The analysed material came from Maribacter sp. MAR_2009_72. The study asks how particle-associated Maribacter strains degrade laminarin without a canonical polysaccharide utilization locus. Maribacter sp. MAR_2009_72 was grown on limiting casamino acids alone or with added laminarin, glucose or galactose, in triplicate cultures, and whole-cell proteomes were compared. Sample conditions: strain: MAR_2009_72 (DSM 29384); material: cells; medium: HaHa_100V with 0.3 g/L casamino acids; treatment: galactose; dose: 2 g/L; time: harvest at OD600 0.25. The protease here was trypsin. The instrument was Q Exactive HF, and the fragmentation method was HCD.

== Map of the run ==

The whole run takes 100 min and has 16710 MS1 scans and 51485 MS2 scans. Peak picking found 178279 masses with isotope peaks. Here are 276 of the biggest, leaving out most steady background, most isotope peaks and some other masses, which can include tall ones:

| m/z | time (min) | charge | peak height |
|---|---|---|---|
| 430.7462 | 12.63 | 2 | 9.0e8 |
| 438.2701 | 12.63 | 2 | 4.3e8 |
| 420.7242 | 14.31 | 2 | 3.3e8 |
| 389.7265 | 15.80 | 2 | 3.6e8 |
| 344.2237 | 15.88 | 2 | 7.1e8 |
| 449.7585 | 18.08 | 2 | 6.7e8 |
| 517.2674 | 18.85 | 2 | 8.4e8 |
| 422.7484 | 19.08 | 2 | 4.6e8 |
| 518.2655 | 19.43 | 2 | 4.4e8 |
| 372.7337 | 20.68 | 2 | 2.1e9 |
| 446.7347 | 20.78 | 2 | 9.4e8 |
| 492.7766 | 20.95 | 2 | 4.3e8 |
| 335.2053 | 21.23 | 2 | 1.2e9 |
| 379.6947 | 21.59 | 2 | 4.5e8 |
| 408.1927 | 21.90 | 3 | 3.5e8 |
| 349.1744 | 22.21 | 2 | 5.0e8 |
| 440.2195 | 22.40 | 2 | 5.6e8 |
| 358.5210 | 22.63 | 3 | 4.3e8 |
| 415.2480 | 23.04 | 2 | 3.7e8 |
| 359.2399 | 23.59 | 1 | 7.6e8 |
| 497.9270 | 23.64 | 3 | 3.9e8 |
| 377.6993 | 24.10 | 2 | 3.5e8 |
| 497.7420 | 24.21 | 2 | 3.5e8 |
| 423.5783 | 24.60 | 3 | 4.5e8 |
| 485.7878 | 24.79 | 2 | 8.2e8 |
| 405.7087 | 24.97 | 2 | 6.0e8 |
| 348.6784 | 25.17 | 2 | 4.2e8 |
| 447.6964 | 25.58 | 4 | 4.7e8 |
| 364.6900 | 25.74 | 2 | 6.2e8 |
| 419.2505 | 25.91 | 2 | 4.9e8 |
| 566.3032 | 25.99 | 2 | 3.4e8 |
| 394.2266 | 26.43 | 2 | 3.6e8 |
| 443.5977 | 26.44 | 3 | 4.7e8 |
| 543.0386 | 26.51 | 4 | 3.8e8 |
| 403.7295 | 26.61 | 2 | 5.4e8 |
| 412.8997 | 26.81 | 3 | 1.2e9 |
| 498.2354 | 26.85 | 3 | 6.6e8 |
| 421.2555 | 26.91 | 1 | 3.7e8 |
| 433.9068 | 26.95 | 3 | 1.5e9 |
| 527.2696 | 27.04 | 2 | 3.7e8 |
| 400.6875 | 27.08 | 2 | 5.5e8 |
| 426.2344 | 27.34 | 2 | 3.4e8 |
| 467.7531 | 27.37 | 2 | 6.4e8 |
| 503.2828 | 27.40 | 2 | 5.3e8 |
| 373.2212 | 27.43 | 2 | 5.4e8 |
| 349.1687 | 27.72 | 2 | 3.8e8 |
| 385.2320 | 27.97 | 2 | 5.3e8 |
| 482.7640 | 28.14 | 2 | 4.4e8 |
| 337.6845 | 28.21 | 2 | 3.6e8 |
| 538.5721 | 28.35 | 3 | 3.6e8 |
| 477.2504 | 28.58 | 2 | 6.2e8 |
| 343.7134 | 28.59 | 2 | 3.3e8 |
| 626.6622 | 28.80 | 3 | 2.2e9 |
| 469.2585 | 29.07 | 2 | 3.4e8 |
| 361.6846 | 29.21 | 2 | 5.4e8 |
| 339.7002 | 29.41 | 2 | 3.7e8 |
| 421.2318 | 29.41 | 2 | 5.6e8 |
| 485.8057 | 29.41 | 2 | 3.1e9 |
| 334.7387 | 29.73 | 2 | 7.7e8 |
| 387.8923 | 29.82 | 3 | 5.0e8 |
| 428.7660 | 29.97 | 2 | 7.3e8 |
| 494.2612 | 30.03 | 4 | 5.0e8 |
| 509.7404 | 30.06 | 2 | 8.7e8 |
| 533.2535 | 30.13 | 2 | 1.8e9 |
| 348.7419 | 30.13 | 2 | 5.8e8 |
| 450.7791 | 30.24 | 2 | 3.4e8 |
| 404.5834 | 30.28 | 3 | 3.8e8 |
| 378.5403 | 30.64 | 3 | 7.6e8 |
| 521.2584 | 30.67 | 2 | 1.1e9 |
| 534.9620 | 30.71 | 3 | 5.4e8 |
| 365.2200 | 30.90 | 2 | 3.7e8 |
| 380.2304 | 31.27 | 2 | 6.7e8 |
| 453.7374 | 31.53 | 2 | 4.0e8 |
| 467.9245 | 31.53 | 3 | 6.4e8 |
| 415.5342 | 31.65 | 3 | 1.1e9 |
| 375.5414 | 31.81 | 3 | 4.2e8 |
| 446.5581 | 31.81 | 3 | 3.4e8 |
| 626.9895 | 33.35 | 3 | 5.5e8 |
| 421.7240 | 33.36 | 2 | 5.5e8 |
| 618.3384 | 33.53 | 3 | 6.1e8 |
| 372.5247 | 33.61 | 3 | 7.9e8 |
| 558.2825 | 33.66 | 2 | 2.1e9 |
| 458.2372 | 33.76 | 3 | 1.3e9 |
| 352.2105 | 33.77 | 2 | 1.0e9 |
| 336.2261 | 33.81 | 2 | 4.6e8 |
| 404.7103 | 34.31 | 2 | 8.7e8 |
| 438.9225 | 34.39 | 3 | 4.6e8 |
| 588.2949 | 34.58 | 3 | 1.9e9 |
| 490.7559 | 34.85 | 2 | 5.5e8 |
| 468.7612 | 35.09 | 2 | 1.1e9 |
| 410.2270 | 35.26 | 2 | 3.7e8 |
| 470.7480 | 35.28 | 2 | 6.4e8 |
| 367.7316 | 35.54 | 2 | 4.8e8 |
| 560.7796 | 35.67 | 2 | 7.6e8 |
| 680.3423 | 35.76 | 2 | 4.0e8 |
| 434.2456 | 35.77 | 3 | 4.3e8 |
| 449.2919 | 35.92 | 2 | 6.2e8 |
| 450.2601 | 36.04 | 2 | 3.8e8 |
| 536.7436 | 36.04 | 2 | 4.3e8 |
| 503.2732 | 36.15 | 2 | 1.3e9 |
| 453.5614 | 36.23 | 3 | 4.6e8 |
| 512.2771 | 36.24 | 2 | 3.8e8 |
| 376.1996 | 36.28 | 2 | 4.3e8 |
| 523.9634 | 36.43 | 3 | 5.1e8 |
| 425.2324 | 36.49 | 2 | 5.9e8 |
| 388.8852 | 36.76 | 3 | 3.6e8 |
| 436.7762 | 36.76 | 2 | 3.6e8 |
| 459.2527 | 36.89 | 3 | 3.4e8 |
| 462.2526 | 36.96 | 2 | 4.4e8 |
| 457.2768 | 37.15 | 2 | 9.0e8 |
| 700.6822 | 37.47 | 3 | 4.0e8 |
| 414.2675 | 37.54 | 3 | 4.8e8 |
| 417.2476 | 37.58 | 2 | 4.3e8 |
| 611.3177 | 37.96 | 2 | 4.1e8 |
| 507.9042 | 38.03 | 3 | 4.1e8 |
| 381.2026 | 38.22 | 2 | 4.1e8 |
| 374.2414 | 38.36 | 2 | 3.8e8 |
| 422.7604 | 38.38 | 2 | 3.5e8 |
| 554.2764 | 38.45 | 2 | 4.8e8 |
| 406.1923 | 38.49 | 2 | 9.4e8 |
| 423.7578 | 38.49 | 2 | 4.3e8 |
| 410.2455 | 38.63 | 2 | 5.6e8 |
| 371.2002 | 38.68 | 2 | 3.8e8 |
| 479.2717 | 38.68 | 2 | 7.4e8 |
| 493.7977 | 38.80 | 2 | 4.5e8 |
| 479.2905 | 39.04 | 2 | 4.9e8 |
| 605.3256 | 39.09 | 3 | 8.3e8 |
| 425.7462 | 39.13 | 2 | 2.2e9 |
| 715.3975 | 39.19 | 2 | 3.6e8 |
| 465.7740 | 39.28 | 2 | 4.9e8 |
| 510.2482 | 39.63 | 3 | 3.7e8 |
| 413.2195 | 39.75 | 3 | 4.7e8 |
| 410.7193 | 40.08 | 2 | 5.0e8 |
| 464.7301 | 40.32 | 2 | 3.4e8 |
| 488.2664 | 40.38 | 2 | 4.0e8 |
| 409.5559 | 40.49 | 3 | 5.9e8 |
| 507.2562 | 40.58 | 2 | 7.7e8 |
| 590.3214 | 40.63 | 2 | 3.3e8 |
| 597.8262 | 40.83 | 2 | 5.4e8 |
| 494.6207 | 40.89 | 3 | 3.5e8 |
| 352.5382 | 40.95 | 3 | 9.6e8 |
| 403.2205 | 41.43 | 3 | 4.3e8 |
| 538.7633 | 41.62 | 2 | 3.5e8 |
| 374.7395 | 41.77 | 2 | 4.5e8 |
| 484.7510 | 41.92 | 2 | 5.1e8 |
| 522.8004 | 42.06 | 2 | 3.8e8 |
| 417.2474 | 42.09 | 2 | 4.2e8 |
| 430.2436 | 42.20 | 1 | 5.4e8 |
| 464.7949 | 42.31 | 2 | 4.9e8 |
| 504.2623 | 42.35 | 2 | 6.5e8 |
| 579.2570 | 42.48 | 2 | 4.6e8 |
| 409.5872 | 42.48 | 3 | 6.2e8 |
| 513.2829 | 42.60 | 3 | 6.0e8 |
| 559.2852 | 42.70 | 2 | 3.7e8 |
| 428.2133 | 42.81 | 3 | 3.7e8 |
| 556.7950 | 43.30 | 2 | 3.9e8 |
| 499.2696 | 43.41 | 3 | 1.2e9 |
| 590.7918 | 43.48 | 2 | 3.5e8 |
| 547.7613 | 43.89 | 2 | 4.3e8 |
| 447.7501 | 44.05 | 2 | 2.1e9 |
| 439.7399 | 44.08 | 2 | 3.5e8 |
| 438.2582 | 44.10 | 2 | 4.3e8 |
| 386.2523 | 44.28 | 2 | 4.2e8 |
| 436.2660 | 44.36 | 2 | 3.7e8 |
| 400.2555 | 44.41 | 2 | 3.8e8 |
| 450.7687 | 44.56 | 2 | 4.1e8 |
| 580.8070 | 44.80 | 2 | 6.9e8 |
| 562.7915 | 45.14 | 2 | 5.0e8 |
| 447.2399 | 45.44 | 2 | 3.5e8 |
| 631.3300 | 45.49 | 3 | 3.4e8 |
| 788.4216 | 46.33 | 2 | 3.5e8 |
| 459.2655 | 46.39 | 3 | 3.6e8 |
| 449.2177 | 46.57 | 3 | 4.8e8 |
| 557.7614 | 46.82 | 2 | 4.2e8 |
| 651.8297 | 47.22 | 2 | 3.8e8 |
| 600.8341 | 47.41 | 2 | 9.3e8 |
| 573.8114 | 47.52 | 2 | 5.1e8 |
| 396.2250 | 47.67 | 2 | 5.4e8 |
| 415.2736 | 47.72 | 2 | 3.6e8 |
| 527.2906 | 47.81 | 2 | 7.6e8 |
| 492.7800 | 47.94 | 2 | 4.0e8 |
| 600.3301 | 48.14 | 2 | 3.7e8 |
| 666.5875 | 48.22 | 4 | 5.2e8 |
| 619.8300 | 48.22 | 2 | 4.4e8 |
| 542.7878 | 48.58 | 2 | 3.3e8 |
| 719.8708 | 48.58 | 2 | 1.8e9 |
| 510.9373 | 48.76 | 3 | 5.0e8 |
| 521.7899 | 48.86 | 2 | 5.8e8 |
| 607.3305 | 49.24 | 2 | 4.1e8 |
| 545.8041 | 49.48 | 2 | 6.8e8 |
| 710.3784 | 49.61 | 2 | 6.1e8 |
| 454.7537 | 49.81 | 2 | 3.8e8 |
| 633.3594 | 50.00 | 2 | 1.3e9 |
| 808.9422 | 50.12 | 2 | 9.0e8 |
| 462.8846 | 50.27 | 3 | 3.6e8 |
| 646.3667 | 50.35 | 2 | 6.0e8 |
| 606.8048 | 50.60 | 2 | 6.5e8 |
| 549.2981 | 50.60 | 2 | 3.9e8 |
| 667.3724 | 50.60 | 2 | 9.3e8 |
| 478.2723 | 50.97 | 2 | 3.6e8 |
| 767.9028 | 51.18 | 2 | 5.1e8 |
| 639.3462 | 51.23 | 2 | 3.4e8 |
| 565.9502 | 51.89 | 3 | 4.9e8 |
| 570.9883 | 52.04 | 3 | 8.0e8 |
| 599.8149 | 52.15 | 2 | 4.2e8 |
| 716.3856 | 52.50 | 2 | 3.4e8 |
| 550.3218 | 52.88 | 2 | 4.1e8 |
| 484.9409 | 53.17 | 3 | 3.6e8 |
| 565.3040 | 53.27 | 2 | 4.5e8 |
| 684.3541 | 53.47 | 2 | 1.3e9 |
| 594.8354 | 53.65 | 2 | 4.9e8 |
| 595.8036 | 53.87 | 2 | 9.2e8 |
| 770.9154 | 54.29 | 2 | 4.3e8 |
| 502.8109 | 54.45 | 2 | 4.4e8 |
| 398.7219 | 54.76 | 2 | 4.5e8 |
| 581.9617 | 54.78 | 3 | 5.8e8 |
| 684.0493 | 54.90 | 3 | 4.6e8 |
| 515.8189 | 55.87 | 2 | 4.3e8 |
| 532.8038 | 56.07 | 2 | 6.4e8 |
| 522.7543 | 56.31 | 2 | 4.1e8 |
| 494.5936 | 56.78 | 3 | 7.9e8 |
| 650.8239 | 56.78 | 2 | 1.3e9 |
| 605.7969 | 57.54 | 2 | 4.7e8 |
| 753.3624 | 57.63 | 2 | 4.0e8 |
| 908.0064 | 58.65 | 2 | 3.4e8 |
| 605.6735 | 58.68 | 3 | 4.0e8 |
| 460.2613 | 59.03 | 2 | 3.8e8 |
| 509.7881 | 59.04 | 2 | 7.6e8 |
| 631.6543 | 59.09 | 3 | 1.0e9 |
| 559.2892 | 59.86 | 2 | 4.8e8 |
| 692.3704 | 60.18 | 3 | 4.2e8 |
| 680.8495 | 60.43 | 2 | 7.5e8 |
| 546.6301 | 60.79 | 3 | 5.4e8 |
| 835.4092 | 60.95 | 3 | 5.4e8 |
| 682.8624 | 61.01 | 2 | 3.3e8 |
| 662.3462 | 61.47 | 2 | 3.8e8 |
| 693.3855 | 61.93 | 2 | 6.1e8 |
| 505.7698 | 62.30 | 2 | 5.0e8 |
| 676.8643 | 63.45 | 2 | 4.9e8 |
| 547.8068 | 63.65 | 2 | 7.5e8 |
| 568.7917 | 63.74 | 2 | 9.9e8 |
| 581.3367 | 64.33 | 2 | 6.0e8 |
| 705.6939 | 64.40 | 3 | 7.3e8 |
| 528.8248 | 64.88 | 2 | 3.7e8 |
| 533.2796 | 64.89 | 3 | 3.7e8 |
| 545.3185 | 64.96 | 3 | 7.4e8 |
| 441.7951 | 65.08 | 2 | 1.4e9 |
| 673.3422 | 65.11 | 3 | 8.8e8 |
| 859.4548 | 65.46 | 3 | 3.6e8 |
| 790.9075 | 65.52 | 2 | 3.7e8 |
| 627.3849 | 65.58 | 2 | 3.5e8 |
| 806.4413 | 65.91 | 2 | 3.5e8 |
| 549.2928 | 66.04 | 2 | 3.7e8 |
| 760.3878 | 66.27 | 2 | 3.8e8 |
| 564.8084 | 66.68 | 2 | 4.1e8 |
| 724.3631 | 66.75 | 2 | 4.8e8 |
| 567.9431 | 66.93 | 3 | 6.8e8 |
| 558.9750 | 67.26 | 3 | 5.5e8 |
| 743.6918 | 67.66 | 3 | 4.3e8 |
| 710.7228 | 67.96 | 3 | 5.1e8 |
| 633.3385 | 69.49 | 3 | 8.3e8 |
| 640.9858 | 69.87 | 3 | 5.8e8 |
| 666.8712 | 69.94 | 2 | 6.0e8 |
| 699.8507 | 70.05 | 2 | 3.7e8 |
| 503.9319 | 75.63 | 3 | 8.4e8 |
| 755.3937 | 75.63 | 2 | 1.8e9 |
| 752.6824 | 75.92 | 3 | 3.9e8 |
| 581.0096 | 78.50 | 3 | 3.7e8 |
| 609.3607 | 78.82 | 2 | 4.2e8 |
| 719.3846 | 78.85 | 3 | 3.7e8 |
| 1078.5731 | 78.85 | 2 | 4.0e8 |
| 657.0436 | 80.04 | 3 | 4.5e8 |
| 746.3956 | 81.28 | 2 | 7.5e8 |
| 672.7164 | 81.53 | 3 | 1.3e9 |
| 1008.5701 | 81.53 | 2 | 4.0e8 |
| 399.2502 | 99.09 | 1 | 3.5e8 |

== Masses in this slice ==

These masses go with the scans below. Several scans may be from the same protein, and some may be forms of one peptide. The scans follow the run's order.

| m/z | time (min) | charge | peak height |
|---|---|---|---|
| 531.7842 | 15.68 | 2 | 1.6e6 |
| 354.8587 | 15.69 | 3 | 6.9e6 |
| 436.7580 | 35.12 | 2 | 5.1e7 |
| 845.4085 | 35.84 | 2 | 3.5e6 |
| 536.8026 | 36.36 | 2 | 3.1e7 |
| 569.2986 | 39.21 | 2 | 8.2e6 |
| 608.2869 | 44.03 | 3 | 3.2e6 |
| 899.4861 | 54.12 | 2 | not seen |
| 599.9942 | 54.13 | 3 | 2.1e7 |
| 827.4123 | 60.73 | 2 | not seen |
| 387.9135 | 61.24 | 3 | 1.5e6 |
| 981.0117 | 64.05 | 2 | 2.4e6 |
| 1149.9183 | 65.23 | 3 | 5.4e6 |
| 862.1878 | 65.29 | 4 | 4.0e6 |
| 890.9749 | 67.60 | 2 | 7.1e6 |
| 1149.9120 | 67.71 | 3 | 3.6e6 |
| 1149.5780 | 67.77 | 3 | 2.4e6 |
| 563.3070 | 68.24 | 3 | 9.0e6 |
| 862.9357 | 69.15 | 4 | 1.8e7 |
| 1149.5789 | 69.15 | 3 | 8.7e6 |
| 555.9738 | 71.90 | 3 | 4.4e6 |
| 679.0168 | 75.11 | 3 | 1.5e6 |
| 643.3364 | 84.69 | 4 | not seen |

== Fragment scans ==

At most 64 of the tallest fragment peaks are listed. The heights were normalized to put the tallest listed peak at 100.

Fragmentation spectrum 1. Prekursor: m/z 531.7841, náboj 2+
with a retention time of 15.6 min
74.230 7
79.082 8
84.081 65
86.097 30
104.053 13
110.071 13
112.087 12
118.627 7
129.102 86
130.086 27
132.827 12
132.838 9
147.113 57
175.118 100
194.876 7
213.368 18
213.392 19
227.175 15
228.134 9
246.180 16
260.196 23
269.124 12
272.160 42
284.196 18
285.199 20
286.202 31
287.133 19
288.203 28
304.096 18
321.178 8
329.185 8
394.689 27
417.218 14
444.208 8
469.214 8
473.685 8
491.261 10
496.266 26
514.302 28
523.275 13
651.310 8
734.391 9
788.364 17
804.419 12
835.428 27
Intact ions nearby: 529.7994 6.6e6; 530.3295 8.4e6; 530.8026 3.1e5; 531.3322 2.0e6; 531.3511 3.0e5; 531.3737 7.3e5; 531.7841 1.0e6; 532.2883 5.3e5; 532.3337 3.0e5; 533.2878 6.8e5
Assigned peaks:
84.081 → imm. K-NH3
104.053 → imm. M
129.102 → y1-H2O
130.086 → y1-NH3
147.113 → y1
228.134 → b3
329.185 → b4
444.208 → b5
491.261 → y4
496.266 → y9^2
523.275 → parent-NH3^2
734.391 → y6
835.428 → y7
Suggested sequence: AGVTDKNVMK (confidence 99%)

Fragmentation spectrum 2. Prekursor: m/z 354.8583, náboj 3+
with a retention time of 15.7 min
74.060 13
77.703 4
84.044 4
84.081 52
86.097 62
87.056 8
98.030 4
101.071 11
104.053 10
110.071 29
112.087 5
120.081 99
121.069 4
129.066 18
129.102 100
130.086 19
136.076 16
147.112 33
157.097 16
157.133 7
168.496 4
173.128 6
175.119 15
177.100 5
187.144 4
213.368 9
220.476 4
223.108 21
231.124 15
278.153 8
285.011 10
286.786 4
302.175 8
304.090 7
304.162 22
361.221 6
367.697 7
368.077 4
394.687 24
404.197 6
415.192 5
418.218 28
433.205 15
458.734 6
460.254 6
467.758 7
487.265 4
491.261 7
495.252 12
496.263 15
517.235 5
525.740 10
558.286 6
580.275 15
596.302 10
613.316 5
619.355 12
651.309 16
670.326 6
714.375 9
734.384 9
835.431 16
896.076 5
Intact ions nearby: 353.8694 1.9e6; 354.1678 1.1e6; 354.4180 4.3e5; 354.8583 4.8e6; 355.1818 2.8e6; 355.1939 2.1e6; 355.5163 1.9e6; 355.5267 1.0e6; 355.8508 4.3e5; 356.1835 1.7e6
Same neutral mass as scan 1, at another charge and at about the same time. Recurring here: scan 1's y1, y4, y6, y7 and y9^2.
Assigned peaks:
74.060 → y1^2
84.081 → imm. K-NH3
87.056 → imm. N
101.071 → a2
104.053 → imm. M
129.066 → b2
129.102 → y1-H2O
130.086 → y1-NH3
147.112 → y1
278.153 → y2
367.697 → y6^2
418.218 → y7^2
458.734 → b9^2
467.758 → y8^2
487.265 → y9-H2O^2
491.261 → y4
496.263 → y9^2
619.355 → y5
734.384 → y6
835.431 → y7
Suggested sequence: AGVTDKNVMK (confidence 99%)

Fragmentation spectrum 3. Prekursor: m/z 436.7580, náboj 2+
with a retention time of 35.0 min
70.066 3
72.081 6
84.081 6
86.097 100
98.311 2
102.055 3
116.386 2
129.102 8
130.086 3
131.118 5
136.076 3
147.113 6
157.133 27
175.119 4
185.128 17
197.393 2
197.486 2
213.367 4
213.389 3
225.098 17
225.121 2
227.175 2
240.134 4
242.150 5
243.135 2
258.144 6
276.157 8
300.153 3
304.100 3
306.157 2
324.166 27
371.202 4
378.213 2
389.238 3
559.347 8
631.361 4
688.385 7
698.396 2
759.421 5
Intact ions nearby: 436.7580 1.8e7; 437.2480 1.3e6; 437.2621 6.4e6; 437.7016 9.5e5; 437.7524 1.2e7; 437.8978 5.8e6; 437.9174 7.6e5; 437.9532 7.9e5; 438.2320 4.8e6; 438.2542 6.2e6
Assigned peaks:
84.081 → imm. K-NH3
86.097 → imm. L/I
102.055 → imm. E
129.102 → y1-H2O
130.086 → y1-NH3
147.113 → y1
157.133 → a2
185.128 → b2
227.175 → LI internal
243.135 → IE internal
258.144 → y2-H2O
276.157 → y2
300.153 → EGL internal
389.238 → y3
559.347 → y5
688.385 → y6
759.421 → y7
Suggested sequence: LAEGLIEK (confidence 80%); or IAGELIEK (confidence 10%)

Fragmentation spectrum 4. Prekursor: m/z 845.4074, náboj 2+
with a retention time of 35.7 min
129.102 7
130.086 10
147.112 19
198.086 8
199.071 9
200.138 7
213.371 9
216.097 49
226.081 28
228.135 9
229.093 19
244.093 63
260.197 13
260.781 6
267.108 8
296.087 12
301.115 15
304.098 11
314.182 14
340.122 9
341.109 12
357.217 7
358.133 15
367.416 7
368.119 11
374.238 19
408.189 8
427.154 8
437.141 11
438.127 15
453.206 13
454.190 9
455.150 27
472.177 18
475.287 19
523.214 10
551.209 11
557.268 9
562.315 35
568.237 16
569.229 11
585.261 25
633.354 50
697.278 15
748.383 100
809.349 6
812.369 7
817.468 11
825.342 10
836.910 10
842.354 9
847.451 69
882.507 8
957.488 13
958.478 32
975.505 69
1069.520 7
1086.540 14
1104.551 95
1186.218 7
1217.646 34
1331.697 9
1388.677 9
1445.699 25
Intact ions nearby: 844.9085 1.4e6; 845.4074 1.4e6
Assigned peaks:
129.102 → y1-H2O
130.086 → y1-NH3
147.112 → y1
200.138 → NL-CO internal
216.097 → a2
226.081 → b2-H2O
228.135 → NL internal
229.093 → GGN internal
244.093 → b2
260.197 → y2
301.115 → b3
340.122 → b4-H2O
341.109 → b4-NH3
357.217 → y3-NH3
358.133 → b4
374.238 → y3
455.150 → b5-NH3
472.177 → b5
475.287 → y4
557.268 → a6
562.315 → y5
568.237 → b6-NH3
585.261 → b6
633.354 → y6
697.278 → b7-NH3
748.383 → y7
825.342 → b8-NH3
842.354 → b8
847.451 → y8
957.488 → y9-H2O
958.478 → y9-NH3
975.505 → y9
1086.540 → y10-H2O
1104.551 → y10
1217.646 → y11
1331.697 → y12
1388.677 → y13
1445.699 → y14
Suggested sequence: NEGGNLEQVDASTNIK with an M+1 precursor (confidence 99%)

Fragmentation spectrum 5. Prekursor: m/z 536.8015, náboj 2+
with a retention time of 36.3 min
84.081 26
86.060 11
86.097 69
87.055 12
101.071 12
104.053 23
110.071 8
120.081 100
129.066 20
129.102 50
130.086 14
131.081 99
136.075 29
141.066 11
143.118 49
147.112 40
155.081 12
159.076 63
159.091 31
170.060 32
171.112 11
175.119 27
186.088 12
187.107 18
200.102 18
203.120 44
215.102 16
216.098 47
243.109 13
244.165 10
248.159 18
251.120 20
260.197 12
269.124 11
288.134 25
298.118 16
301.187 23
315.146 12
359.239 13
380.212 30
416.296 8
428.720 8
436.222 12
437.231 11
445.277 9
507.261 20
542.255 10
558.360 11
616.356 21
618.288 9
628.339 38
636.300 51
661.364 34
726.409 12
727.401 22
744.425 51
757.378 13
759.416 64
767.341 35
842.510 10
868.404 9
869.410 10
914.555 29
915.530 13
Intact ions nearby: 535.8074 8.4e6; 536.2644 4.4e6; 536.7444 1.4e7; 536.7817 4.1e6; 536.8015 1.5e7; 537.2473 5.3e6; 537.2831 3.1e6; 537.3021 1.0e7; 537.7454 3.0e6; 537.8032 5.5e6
Assigned peaks:
84.081 → imm. K-NH3
86.097 → imm. L/I
87.055 → imm. N
101.071 → imm. Q
129.102 → y1-H2O
130.086 → y1-NH3
131.081 → a2
141.066 → b2-H2O
147.112 → y1
159.076 → b2
216.098 → b3
260.197 → y2
726.409 → y6-H2O
727.401 → y6-NH3
744.425 → y6
Suggested sequence: SAGIQNEILK (confidence 99%)
Probably mixed in: GTFMEAGMTK, 2+, precursor 536.74. Ions: y2 248.159, y4 436.222, y5 507.261, y6 636.300, y7 767.341

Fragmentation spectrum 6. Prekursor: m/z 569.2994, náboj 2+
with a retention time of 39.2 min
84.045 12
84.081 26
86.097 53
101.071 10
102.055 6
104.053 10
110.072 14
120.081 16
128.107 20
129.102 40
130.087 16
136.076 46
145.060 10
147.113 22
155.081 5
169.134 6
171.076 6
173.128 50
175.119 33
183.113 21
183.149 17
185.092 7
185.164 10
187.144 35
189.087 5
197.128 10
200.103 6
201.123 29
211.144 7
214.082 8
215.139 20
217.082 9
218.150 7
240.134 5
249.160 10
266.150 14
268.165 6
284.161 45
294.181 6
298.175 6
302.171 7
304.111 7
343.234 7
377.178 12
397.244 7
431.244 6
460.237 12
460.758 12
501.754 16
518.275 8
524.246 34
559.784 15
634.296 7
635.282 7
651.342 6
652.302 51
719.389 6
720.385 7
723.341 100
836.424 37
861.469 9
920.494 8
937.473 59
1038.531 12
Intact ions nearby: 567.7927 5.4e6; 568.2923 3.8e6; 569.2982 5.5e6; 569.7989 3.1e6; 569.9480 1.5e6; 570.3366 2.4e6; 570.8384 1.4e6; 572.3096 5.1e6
Assigned peaks:
84.045 → imm. Q-NH3
86.097 → imm. L/I
101.071 → imm. Q
120.081 → imm. F
173.128 → a2
175.119 → y1
183.113 → b2-H2O
187.144 → TL-CO internal
197.128 → TL-H2O internal
200.103 → AQ internal
201.123 → b2
215.139 → TL internal
284.161 → b3-H2O
302.171 → b3
377.178 → y3
397.244 → b4-H2O
460.237 → y8-H2O^2
524.246 → y4
634.296 → y5-H2O
635.282 → y5-NH3
652.302 → y5
723.341 → y6
836.424 → y7
937.473 → y8
Suggested sequence: VTTLAQFSDR (confidence 99%)

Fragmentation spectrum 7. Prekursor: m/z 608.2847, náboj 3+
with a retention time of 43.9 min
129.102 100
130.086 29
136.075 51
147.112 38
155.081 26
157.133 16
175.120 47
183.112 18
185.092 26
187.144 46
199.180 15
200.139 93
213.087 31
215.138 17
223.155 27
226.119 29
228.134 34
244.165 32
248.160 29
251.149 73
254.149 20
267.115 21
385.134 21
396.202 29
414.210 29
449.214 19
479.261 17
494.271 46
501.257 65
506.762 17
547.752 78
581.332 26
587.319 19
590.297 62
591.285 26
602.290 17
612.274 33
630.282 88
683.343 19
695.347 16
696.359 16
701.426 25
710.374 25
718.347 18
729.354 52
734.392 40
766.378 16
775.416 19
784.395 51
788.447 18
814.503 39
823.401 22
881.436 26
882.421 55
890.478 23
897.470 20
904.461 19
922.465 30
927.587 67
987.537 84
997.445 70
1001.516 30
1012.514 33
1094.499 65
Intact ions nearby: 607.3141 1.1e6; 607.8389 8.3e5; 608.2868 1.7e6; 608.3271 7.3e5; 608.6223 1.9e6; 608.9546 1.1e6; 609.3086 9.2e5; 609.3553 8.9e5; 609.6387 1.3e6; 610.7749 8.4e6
Assigned peaks:
129.102 → y1-H2O
130.086 → y1-NH3
136.075 → imm. Y
147.112 → y1
223.155 → a2
248.160 → y2
251.149 → b2
385.134 → PDGD internal
396.202 → b3-H2O
414.210 → b3
547.752 → y10^2
581.332 → y5
602.290 → a5
612.274 → b5-H2O
630.282 → b5
710.374 → y6
729.354 → b6
882.421 → y8
997.445 → y9
1094.499 → y10
Suggested sequence: HLYSEVPDGDEGYLTK (confidence 90%)

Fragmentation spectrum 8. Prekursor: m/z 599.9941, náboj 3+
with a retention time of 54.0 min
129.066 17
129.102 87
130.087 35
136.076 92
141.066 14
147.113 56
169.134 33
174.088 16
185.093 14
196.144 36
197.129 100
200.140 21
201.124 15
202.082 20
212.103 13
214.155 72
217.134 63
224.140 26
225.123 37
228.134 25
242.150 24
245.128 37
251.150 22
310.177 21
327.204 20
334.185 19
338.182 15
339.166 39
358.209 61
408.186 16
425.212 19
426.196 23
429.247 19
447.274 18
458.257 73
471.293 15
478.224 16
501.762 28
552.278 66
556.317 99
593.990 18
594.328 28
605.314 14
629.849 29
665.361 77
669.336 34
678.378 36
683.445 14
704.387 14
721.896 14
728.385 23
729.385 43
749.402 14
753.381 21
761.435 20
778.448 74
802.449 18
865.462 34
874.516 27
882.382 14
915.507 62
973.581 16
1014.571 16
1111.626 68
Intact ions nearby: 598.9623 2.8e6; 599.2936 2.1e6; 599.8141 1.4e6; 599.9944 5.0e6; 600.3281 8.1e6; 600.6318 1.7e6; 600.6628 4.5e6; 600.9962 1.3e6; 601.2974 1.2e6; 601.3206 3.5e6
Assigned peaks:
129.066 → GA internal
129.102 → y1-H2O
130.087 → y1-NH3
136.076 → imm. Y
147.113 → y1
169.134 → PV-CO internal
174.088 → NS-CO internal
185.093 → SP internal
197.129 → PV internal
200.140 → LN-CO internal
202.082 → NS internal
214.155 → a2
217.134 → PF-CO internal
224.140 → b2-H2O
225.123 → b2-NH3
228.134 → LN internal
242.150 → b2
245.128 → PF internal
251.150 → HL internal
310.177 → y2
334.185 → PVH internal
338.182 → b3-H2O
339.166 → b3-NH3
425.212 → b4-H2O
426.196 → b4-NH3
447.274 → PVHL internal
458.257 → y8^2
501.762 → b9-H2O^2
552.278 → y5
556.317 → y10^2
593.990 → parent-H2O^3
594.328 → parent-H2O^3 iso1
629.849 → y11^2
665.361 → y6
669.336 → b6-H2O
678.378 → y12^2
721.896 → y13^2
778.448 → y7
865.462 → b8-H2O
915.507 → y8
1014.571 → y9
1111.626 → y10
Suggested sequence: QLNSPFPVHLIGANYK (confidence 99%)

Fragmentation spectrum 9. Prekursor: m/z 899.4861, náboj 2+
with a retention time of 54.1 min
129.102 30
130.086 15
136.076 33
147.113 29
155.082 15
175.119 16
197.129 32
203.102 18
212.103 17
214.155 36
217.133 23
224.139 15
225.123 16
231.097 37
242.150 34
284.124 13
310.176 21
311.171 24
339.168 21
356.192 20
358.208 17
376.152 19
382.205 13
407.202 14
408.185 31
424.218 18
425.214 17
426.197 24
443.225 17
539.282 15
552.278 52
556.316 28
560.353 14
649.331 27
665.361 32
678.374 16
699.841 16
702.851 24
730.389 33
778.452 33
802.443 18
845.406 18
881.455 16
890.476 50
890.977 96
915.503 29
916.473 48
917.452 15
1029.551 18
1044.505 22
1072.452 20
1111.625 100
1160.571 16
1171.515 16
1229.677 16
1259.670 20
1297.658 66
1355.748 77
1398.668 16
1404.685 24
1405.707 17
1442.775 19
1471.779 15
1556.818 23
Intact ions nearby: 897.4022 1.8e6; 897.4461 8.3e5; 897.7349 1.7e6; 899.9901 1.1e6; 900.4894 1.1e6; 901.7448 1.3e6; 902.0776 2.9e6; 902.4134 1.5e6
The same neutral mass as scan 8, in a different charge state and at about the same time. Recurring here: that scan's y2, y5, y6, y7, y8, y10, y10^2 and y12^2.
Assigned peaks:
129.102 → y1-H2O
130.086 → y1-NH3
136.076 → imm. Y
147.113 → y1
197.129 → PV internal
214.155 → a2
224.139 → b2-H2O
225.123 → b2-NH3
242.150 → b2
310.176 → y2
339.168 → b3-NH3
356.192 → b3
424.218 → y3
425.214 → b4-H2O
426.197 → b4-NH3
443.225 → b4
552.278 → y5
556.316 → y10^2
560.353 → PVHLI internal
665.361 → y6
678.374 → y12^2
778.452 → y7
890.476 → parent-H2O^2
890.977 → parent-NH3^2
915.503 → y8
1111.625 → y10
1229.677 → b11-NH3
1355.748 → y12
1442.775 → y13
1471.779 → b14-NH3
1556.818 → y14
Suggested sequence: QLNSPFPVHLIGANYK (confidence 99%)

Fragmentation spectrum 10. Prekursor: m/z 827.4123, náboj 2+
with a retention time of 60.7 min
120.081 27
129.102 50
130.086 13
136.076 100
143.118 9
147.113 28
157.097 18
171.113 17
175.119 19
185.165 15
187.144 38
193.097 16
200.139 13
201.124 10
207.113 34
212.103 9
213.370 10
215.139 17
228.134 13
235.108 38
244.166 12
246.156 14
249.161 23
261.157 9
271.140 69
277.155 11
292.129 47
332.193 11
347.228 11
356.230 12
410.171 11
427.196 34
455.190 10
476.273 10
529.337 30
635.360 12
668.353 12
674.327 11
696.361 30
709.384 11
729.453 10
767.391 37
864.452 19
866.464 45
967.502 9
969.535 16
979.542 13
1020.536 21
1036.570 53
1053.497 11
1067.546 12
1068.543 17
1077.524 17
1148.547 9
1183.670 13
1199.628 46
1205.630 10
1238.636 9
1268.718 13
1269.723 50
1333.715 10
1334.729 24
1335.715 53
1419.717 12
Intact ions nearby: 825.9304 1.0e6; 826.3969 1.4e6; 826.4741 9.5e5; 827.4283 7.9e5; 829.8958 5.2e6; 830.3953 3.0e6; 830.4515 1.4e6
Assigned peaks:
129.102 → y1-H2O
130.086 → y1-NH3
136.076 → imm. Y
147.113 → y1
207.113 → a2
228.134 → VAG internal
235.108 → b2
292.129 → b3
347.228 → y3
427.196 → a4
455.190 → b4
476.273 → y4
696.361 → y6
767.391 → y7
866.464 → y8
979.542 → y9
1036.570 → y10
1199.628 → y11
1419.717 → y13
Suggested sequence: YAGYYGIVAGYESLK (confidence 99%)
Probably mixed in: GVNLPNTNISLPALTK, 2+, precursor 826.47. Ions: b2 157.097, b3 271.140, y5 529.337, y7 729.453, y12 1268.718

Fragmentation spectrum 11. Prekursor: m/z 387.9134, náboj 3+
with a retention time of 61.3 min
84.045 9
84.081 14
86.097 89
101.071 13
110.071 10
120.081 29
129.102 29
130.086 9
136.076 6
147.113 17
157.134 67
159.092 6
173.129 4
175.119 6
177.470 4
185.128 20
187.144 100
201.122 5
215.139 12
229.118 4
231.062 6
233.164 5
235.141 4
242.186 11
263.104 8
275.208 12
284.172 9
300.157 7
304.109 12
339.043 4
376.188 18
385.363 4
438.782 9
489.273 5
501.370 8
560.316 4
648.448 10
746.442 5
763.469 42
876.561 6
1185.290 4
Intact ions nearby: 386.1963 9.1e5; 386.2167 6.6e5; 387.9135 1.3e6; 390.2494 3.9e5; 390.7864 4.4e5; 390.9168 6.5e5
Assigned peaks:
84.081 → imm. K-NH3
86.097 → imm. L/I
120.081 → imm. F
129.102 → y1-H2O
130.086 → y1-NH3
147.113 → y1
157.134 → LA-CO internal
185.128 → LA internal
187.144 → a2
201.122 → ID-CO internal
215.139 → b2
229.118 → ID internal
242.186 → LK internal
263.104 → DF internal
275.208 → y2
300.157 → AID internal
376.188 → IDF internal
438.782 → y7^2
489.273 → IDFL internal
501.370 → y4
648.448 → y5
746.442 → y6-NH3
763.469 → y6
876.561 → y7
Suggested sequence: TLAIDFLLKK (confidence 99%)

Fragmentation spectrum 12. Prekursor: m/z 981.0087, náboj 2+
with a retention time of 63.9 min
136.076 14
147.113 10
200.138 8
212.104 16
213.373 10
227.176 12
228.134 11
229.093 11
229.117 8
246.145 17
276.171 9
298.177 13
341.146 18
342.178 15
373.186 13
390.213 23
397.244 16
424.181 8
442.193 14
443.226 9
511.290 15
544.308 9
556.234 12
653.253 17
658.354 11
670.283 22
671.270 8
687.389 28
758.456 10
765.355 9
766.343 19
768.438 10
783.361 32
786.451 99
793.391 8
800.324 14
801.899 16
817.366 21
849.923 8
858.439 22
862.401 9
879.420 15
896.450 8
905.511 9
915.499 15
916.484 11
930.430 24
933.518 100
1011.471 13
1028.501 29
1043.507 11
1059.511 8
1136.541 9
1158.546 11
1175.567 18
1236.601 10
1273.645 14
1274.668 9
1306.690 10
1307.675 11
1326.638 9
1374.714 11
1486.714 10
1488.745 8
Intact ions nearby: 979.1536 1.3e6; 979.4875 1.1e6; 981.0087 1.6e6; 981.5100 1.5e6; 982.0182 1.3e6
Assigned peaks:
212.104 → NP internal
227.176 → LL internal
228.134 → y2-H2O
229.093 → NN internal
229.117 → y2-NH3
246.145 → y2
276.171 → b2
298.177 → PSL internal
341.146 → PNE internal
342.178 → NNL internal
373.186 → b3-NH3
390.213 → b3
397.244 → PSLV internal
442.193 → PNET internal
443.226 → TNNL internal
556.234 → PNETN internal
670.283 → PNETNN internal
758.456 → a7
768.438 → b7-H2O
786.451 → b7
793.391 → b14-NH3^2
801.899 → b14^2
849.923 → b15-NH3^2
858.439 → b15^2
916.484 → b8-NH3
933.518 → b8
1011.471 → y9-NH3
1028.501 → y9
1158.546 → y10-NH3
1175.567 → y10
1374.714 → b12
1488.745 → b13
Suggested sequence: KFNPSLVFPNETNNLLN (confidence 99%)

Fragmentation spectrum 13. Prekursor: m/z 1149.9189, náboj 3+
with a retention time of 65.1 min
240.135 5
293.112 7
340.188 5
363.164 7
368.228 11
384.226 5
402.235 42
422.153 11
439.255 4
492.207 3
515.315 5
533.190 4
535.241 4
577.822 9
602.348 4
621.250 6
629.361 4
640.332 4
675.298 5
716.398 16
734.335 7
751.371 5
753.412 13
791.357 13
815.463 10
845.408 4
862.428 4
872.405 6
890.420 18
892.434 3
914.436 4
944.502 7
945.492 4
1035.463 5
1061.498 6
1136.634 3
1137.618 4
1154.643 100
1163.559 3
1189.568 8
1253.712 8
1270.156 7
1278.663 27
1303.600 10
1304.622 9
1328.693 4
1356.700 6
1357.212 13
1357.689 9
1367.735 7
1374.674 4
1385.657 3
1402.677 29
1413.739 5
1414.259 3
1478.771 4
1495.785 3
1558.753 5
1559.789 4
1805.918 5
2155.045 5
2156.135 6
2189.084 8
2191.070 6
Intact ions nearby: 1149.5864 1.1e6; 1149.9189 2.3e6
Assigned peaks:
240.135 → PAA internal
293.112 → YE internal
340.188 → PLE internal
363.164 → b3
368.228 → PAAK internal
384.226 → y4-H2O
402.235 → y4
422.153 → YEE internal
439.255 → VPLE internal
492.207 → b4
515.315 → y5
535.241 → YEEL internal
577.822 → y11^2
621.250 → b5
629.361 → y6
640.332 → PLEVSN internal
716.398 → y7
734.335 → b6
791.357 → b7
815.463 → y8
862.428 → a8
872.405 → b8-H2O
890.420 → b8
944.502 → y9
1136.634 → y11-H2O
1137.618 → y11-NH3
1154.643 → y11
1253.712 → y12
1270.156 → y24-NH3^2
1278.663 → y24^2
1356.700 → y26^2
1357.212 → y26^2 iso1
1367.735 → y13
1478.771 → y14-NH3
1495.785 → y14
1805.918 → y16
2189.084 → y20
Suggested sequence: AQYEELGVPAAKPNGDYFQNVPLEVSNLPTGK with an M+2 precursor (confidence 98%)

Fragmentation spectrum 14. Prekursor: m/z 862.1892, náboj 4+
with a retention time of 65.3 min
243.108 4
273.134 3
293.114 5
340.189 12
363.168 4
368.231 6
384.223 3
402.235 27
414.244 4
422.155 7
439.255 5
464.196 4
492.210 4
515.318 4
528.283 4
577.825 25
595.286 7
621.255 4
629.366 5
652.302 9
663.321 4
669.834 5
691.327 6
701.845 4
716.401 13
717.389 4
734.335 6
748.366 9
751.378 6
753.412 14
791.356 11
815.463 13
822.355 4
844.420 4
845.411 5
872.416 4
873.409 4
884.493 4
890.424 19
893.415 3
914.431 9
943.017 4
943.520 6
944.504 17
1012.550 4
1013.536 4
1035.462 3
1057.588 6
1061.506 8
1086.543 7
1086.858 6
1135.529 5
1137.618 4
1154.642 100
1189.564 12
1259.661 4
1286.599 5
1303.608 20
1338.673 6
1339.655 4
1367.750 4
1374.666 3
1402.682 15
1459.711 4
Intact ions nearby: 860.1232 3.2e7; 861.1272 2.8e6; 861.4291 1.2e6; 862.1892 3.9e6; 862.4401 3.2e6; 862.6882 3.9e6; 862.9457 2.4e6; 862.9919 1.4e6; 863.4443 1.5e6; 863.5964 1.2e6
Assigned peaks:
243.108 → QN internal
293.114 → YE internal
340.189 → PLE internal
363.168 → b3
368.231 → PAAK internal
384.223 → y4-H2O
402.235 → y4
422.155 → YEE internal
439.255 → VPLE internal
492.210 → b4
515.318 → y5
577.825 → y11^2
621.255 → b5
629.366 → y6
716.401 → y7
734.335 → b6
791.356 → b7
815.463 → y8
872.416 → b8-H2O
890.424 → b8
944.504 → y9
1057.588 → y10
1086.543 → y20-NH3^2
1137.618 → y11-NH3
1154.642 → y11
1367.750 → y13
Suggested sequence: AQYEELGVPAAKPNGDYFQNVPLEVSNLPTGK (confidence 90%)

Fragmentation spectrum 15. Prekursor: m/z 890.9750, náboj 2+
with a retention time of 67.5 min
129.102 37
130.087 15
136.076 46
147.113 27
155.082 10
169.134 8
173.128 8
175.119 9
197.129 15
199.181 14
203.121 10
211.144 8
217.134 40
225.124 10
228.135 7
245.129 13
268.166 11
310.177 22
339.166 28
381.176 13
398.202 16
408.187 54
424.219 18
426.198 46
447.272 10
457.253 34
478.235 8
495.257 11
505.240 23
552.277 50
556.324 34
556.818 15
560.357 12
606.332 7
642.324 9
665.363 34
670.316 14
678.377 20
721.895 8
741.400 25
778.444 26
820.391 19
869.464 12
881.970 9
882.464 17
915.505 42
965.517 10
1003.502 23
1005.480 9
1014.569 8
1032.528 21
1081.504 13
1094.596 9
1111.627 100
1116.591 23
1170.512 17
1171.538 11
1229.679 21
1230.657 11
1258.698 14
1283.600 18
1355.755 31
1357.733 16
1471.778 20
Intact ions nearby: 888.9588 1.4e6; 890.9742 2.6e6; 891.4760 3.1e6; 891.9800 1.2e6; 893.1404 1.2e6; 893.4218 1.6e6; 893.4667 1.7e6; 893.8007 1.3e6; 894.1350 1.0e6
Compared with scan 9, this peptide measures about 17.02 Da lighter. Shared peaks include that scan's y5, y6, y7, y8, y10, y10^2, y12 and y12^2. Moved by the same mass: scan 9's b2 to 225.124, b3 to 339.166, b4 to 426.198.
Assigned peaks:
129.102 → y1-H2O
130.087 → y1-NH3
136.076 → imm. Y
147.113 → y1
197.129 → a2
217.134 → PF-CO internal
225.124 → b2
228.135 → LN internal
245.129 → PF internal
310.177 → y2
339.166 → b3
398.202 → a4
408.187 → b4-H2O
424.219 → y3
426.198 → b4
447.272 → PVHL internal
478.235 → y4-NH3
495.257 → y4
505.240 → b5-H2O
552.277 → y5
556.324 → y10^2
560.357 → PVHLI internal
606.332 → b11-H2O^2
642.324 → a6
665.363 → y6
670.316 → b6
678.377 → y12^2
721.895 → y13^2
778.444 → y7
881.970 → parent-H2O^2
882.464 → parent-NH3^2
915.505 → y8
1003.502 → b9
1014.569 → y9
1094.596 → y10-NH3
1111.627 → y10
1116.591 → b10
1229.679 → b11
1258.698 → y11
1355.755 → y12
1357.733 → b13
1471.778 → b14
Suggested sequence: [Gln->pyro-Glu]-QLNSPFPVHLIGANYK (confidence 99%)

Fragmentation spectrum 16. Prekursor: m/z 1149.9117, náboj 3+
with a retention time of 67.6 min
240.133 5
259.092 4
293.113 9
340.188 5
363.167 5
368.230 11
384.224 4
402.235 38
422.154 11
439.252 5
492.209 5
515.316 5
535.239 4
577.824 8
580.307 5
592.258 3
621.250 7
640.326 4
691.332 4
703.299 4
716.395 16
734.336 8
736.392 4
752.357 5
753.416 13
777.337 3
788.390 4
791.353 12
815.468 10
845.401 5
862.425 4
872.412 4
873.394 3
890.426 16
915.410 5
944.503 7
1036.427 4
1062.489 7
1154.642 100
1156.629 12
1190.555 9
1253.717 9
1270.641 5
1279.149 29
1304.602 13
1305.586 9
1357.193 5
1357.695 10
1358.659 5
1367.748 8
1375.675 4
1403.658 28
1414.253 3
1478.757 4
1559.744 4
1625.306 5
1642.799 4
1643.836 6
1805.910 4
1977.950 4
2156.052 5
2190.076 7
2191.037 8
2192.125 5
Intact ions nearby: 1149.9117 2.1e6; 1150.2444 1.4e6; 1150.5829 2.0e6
Assigned peaks:
240.133 → PAA internal
259.092 → EE internal
293.113 → YE internal
340.188 → PLE internal
363.167 → b3
368.230 → PAAK internal
384.224 → y4-H2O
402.235 → y4
422.154 → YEE internal
439.252 → VPLE internal
492.209 → b4
515.316 → y5
535.239 → YEEL internal
577.824 → y11^2
580.307 → PAAKPN[Deamidated] internal
621.250 → b5
640.326 → PLEVSN internal
716.395 → y7
734.336 → b6
791.353 → b7
815.468 → y8
862.425 → a8
872.412 → b8-H2O
873.394 → b8-NH3
890.426 → b8
944.503 → y9
1154.642 → y11
1253.717 → y12
1270.641 → y24-NH3^2
1279.149 → y24^2
1357.193 → y26^2
1357.695 → y26^2 iso1
1367.748 → y13
2190.076 → y20
Suggested sequence: AQYEELGVPAAKPN[Deamidated]GDYFQNVPLEVSNLPTGK with an M+1 precursor (confidence 85%)

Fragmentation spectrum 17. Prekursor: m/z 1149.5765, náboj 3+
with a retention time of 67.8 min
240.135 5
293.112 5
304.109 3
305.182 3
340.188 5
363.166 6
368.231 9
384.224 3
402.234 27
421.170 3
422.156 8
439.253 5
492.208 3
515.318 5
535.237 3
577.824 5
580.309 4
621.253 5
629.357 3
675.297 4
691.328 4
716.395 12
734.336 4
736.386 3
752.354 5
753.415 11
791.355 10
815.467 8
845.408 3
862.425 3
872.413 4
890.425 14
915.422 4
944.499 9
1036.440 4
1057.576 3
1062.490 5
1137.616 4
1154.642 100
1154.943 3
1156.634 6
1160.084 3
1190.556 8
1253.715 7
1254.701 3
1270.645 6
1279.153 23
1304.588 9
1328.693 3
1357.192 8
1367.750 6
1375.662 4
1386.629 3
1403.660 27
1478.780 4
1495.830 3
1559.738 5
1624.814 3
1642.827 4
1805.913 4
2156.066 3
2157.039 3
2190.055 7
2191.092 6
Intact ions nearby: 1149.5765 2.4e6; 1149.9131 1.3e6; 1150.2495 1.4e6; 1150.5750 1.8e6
Against scan 14, this peptide measures about 0.98 Da heavier. The peaks in common include that scan's y6, y7, y8, y9, y10, y11, y11^2 and y13.
Assigned peaks:
240.135 → PAA internal
293.112 → YE internal
305.182 → y3
340.188 → PLE internal
363.166 → b3
368.231 → PAAK internal
384.224 → y4-H2O
402.234 → y4
421.170 → QYE internal
422.156 → YEE internal
439.253 → VPLE internal
492.208 → b4
515.318 → y5
535.237 → YEEL internal
577.824 → y11^2
580.309 → PAAKPN[Deamidated] internal
621.253 → b5
629.357 → y6
716.395 → y7
734.336 → b6
791.355 → b7
815.467 → y8
862.425 → a8
872.413 → b8-H2O
890.425 → b8
944.499 → y9
1057.576 → y10
1137.616 → y11-NH3
1154.642 → y11
1253.715 → y12
1270.645 → y24-NH3^2
1279.153 → y24^2
1328.693 → y25^2
1357.192 → y26^2
1367.750 → y13
1478.780 → y14-NH3
1495.830 → y14
2190.055 → y20
Suggested sequence: AQYEELGVPAAKPN[Deamidated]GDYFQNVPLEVSNLPTGK (confidence 90%)

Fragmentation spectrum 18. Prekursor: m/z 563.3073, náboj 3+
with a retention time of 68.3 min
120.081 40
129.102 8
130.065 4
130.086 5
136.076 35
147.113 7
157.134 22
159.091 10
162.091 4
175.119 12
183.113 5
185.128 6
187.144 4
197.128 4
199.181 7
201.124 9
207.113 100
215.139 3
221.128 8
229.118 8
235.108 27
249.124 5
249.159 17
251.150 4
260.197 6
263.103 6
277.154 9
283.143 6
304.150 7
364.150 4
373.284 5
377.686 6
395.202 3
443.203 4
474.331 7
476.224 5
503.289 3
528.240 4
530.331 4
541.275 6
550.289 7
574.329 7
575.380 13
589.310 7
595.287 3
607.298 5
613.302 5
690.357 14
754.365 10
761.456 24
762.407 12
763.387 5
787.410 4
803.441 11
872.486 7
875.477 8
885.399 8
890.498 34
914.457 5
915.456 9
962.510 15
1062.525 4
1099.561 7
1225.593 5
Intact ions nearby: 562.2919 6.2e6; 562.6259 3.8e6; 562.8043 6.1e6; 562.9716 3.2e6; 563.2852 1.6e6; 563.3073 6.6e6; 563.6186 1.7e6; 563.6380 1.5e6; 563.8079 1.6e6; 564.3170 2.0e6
Assigned peaks: no assignments
Suggested sequence: no peptide assigned

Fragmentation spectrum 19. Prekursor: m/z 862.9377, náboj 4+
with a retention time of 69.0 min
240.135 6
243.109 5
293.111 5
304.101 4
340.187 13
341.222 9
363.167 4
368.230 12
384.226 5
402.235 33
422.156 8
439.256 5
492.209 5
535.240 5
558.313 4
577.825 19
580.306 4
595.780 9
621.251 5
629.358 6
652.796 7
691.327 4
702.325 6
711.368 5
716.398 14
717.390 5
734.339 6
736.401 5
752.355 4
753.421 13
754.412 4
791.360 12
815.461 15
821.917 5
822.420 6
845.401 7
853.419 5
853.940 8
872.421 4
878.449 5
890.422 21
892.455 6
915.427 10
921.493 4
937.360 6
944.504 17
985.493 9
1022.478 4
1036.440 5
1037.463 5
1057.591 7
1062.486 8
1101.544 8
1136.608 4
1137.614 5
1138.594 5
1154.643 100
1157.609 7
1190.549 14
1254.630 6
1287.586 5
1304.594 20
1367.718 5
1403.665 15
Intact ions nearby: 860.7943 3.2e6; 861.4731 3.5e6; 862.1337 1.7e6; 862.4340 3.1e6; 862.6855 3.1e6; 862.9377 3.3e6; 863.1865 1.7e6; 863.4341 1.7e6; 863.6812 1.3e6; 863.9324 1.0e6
Assigned peaks:
240.135 → PAA internal
243.109 → QN internal
293.111 → YE internal
340.187 → PLE internal
363.167 → b3
368.230 → PAAK internal
384.226 → y4-H2O
402.235 → y4
422.156 → YEE internal
439.256 → VPLE internal
492.209 → b4
535.240 → YEEL internal
577.825 → y11^2
580.306 → PAAKPN[Deamidated] internal
621.251 → b5
629.358 → y6
716.398 → y7
734.339 → b6
791.360 → b7
815.461 → y8
872.421 → b8-H2O
890.422 → b8
944.504 → y9
1057.591 → y10
1137.614 → y11-NH3
1154.643 → y11
Suggested sequence: AQYEELGVPAAKPN[Deamidated]GDYFQNVPLEVSNLPTGK with an M+2 precursor (confidence 50%); or AQYEELGVPAAKPNGDYFQNVPLEVSNLPTGK with an M+3 precursor (confidence 30%); or AQYEELGVPAAKPNGDYFQN[Deamidated]VPLEVSNLPTGK with an M+2 precursor (confidence 5%)

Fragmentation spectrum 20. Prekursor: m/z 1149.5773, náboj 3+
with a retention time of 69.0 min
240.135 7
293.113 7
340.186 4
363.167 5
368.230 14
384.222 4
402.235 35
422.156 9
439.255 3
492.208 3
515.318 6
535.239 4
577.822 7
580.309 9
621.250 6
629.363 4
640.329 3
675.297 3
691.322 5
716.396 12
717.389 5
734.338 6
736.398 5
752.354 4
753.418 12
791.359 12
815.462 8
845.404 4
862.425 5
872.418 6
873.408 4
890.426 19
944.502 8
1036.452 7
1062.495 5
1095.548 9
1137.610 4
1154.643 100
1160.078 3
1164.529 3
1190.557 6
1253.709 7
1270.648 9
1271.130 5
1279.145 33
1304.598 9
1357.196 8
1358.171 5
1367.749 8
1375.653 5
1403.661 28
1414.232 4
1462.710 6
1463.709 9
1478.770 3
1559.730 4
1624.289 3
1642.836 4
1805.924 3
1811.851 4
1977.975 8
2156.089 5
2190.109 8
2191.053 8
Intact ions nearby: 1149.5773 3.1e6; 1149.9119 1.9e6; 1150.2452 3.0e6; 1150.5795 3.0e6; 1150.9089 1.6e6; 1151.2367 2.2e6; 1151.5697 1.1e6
Same precursor as scan 17. The peaks in common include that scan's y8, y9, y11, y11^2, y12, y13, y24^2 and y26^2.
Assigned peaks:
240.135 → PAA internal
293.113 → YE internal
340.186 → PLE internal
363.167 → b3
368.230 → PAAK internal
384.222 → y4-H2O
402.235 → y4
422.156 → YEE internal
439.255 → VPLE internal
492.208 → b4
515.318 → y5
535.239 → YEEL internal
577.822 → y11^2
580.309 → PAAKPN[Deamidated] internal
621.250 → b5
629.363 → y6
640.329 → PLEVSN internal
716.396 → y7
734.338 → b6
791.359 → b7
815.462 → y8
862.425 → a8
872.418 → b8-H2O
873.408 → b8-NH3
890.426 → b8
944.502 → y9
1095.548 → y20^2
1137.610 → y11-NH3
1154.643 → y11
1253.709 → y12
1270.648 → y24-NH3^2
1279.145 → y24^2
1357.196 → y26^2
1367.749 → y13
1478.770 → y14-NH3
1624.289 → y30^2
1805.924 → y16
1977.975 → y18
Suggested sequence: AQYEELGVPAAKPN[Deamidated]GDYFQNVPLEVSNLPTGK (confidence 90%)

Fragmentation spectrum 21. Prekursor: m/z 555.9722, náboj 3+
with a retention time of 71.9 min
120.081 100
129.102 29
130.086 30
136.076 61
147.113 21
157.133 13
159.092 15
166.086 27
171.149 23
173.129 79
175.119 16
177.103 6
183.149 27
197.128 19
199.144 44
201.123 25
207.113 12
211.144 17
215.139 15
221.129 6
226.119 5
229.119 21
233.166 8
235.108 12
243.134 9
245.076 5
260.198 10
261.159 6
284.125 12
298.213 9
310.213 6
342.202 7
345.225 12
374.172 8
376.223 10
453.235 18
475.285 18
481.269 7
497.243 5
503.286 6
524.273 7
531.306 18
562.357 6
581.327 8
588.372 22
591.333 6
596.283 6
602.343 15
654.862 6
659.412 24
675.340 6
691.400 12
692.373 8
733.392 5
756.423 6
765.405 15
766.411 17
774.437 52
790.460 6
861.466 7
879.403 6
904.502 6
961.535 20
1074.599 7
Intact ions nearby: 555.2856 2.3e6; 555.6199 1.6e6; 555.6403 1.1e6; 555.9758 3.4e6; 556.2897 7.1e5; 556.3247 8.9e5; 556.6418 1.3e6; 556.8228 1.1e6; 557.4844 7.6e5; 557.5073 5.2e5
Assigned peaks: no assignments
Suggested sequence: no reliable match

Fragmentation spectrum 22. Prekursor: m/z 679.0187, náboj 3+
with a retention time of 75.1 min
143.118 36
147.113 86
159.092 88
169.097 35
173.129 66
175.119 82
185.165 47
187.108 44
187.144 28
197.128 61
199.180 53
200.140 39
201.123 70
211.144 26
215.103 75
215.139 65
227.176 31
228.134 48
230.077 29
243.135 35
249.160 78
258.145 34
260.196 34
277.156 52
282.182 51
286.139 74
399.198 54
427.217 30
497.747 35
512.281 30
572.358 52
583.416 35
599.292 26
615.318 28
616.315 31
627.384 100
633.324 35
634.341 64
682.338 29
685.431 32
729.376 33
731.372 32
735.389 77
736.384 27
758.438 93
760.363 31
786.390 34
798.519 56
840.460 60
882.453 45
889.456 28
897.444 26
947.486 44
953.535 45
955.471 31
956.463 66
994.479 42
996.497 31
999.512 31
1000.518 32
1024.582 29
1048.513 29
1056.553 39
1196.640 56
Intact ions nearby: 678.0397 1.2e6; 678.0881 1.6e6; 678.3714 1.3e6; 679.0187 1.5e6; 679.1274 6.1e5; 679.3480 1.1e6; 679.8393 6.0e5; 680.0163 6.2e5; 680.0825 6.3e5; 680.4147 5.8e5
Assigned peaks: no assignments
Suggested sequence: unidentified

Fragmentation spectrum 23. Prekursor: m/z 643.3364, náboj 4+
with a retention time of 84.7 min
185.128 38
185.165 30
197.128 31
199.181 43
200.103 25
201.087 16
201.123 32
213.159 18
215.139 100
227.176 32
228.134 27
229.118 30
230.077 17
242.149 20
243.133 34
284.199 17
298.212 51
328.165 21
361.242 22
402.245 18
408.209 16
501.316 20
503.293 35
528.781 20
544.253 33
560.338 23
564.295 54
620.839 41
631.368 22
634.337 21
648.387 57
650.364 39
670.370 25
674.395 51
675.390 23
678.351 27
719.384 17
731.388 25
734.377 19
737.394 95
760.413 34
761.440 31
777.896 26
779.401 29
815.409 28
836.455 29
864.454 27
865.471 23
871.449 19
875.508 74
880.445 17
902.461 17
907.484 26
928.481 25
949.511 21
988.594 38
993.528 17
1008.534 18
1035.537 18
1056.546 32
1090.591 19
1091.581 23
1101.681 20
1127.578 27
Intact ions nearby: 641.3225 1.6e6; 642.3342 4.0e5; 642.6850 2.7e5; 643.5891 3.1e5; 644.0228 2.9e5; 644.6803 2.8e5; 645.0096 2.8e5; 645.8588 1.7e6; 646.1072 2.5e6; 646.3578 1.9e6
Assigned peaks: no assignments
Suggested sequence: unknown

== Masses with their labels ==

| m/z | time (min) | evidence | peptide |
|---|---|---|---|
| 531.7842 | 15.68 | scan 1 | AGVTDKNVMK |
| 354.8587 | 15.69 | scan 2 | AGVTDKNVMK |
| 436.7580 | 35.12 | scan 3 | LAEGLIEK (uncertain) |
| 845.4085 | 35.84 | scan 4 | NEGGNLEQVDASTNIK with an M+1 precursor |
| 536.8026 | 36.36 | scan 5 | SAGIQNEILK |
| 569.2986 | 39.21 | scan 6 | VTTLAQFSDR |
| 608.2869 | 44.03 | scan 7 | HLYSEVPDGDEGYLTK |
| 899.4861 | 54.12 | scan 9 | QLNSPFPVHLIGANYK |
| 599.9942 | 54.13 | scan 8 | QLNSPFPVHLIGANYK |
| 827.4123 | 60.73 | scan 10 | YAGYYGIVAGYESLK |
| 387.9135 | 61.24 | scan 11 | TLAIDFLLKK |
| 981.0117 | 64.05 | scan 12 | KFNPSLVFPNETNNLLN |
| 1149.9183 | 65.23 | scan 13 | AQYEELGVPAAKPNGDYFQNVPLEVSNLPTGK with an M+2 precursor |
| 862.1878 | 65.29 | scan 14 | AQYEELGVPAAKPNGDYFQNVPLEVSNLPTGK |
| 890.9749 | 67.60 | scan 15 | [Gln->pyro-Glu]-QLNSPFPVHLIGANYK |
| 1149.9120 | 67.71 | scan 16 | AQYEELGVPAAKPN[Deamidated]GDYFQNVPLEVSNLPTGK with an M+1 precursor |
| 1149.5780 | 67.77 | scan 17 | AQYEELGVPAAKPN[Deamidated]GDYFQNVPLEVSNLPTGK |
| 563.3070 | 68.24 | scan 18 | unlabelled |
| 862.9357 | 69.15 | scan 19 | AQYEELGVPAAKPN[Deamidated]GDYFQNVPLEVSNLPTGK with an M+2 precursor (uncertain) |
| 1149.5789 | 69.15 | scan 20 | AQYEELGVPAAKPN[Deamidated]GDYFQNVPLEVSNLPTGK |
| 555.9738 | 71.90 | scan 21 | unlabelled |
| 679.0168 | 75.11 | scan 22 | unlabelled |
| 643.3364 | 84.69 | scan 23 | unlabelled |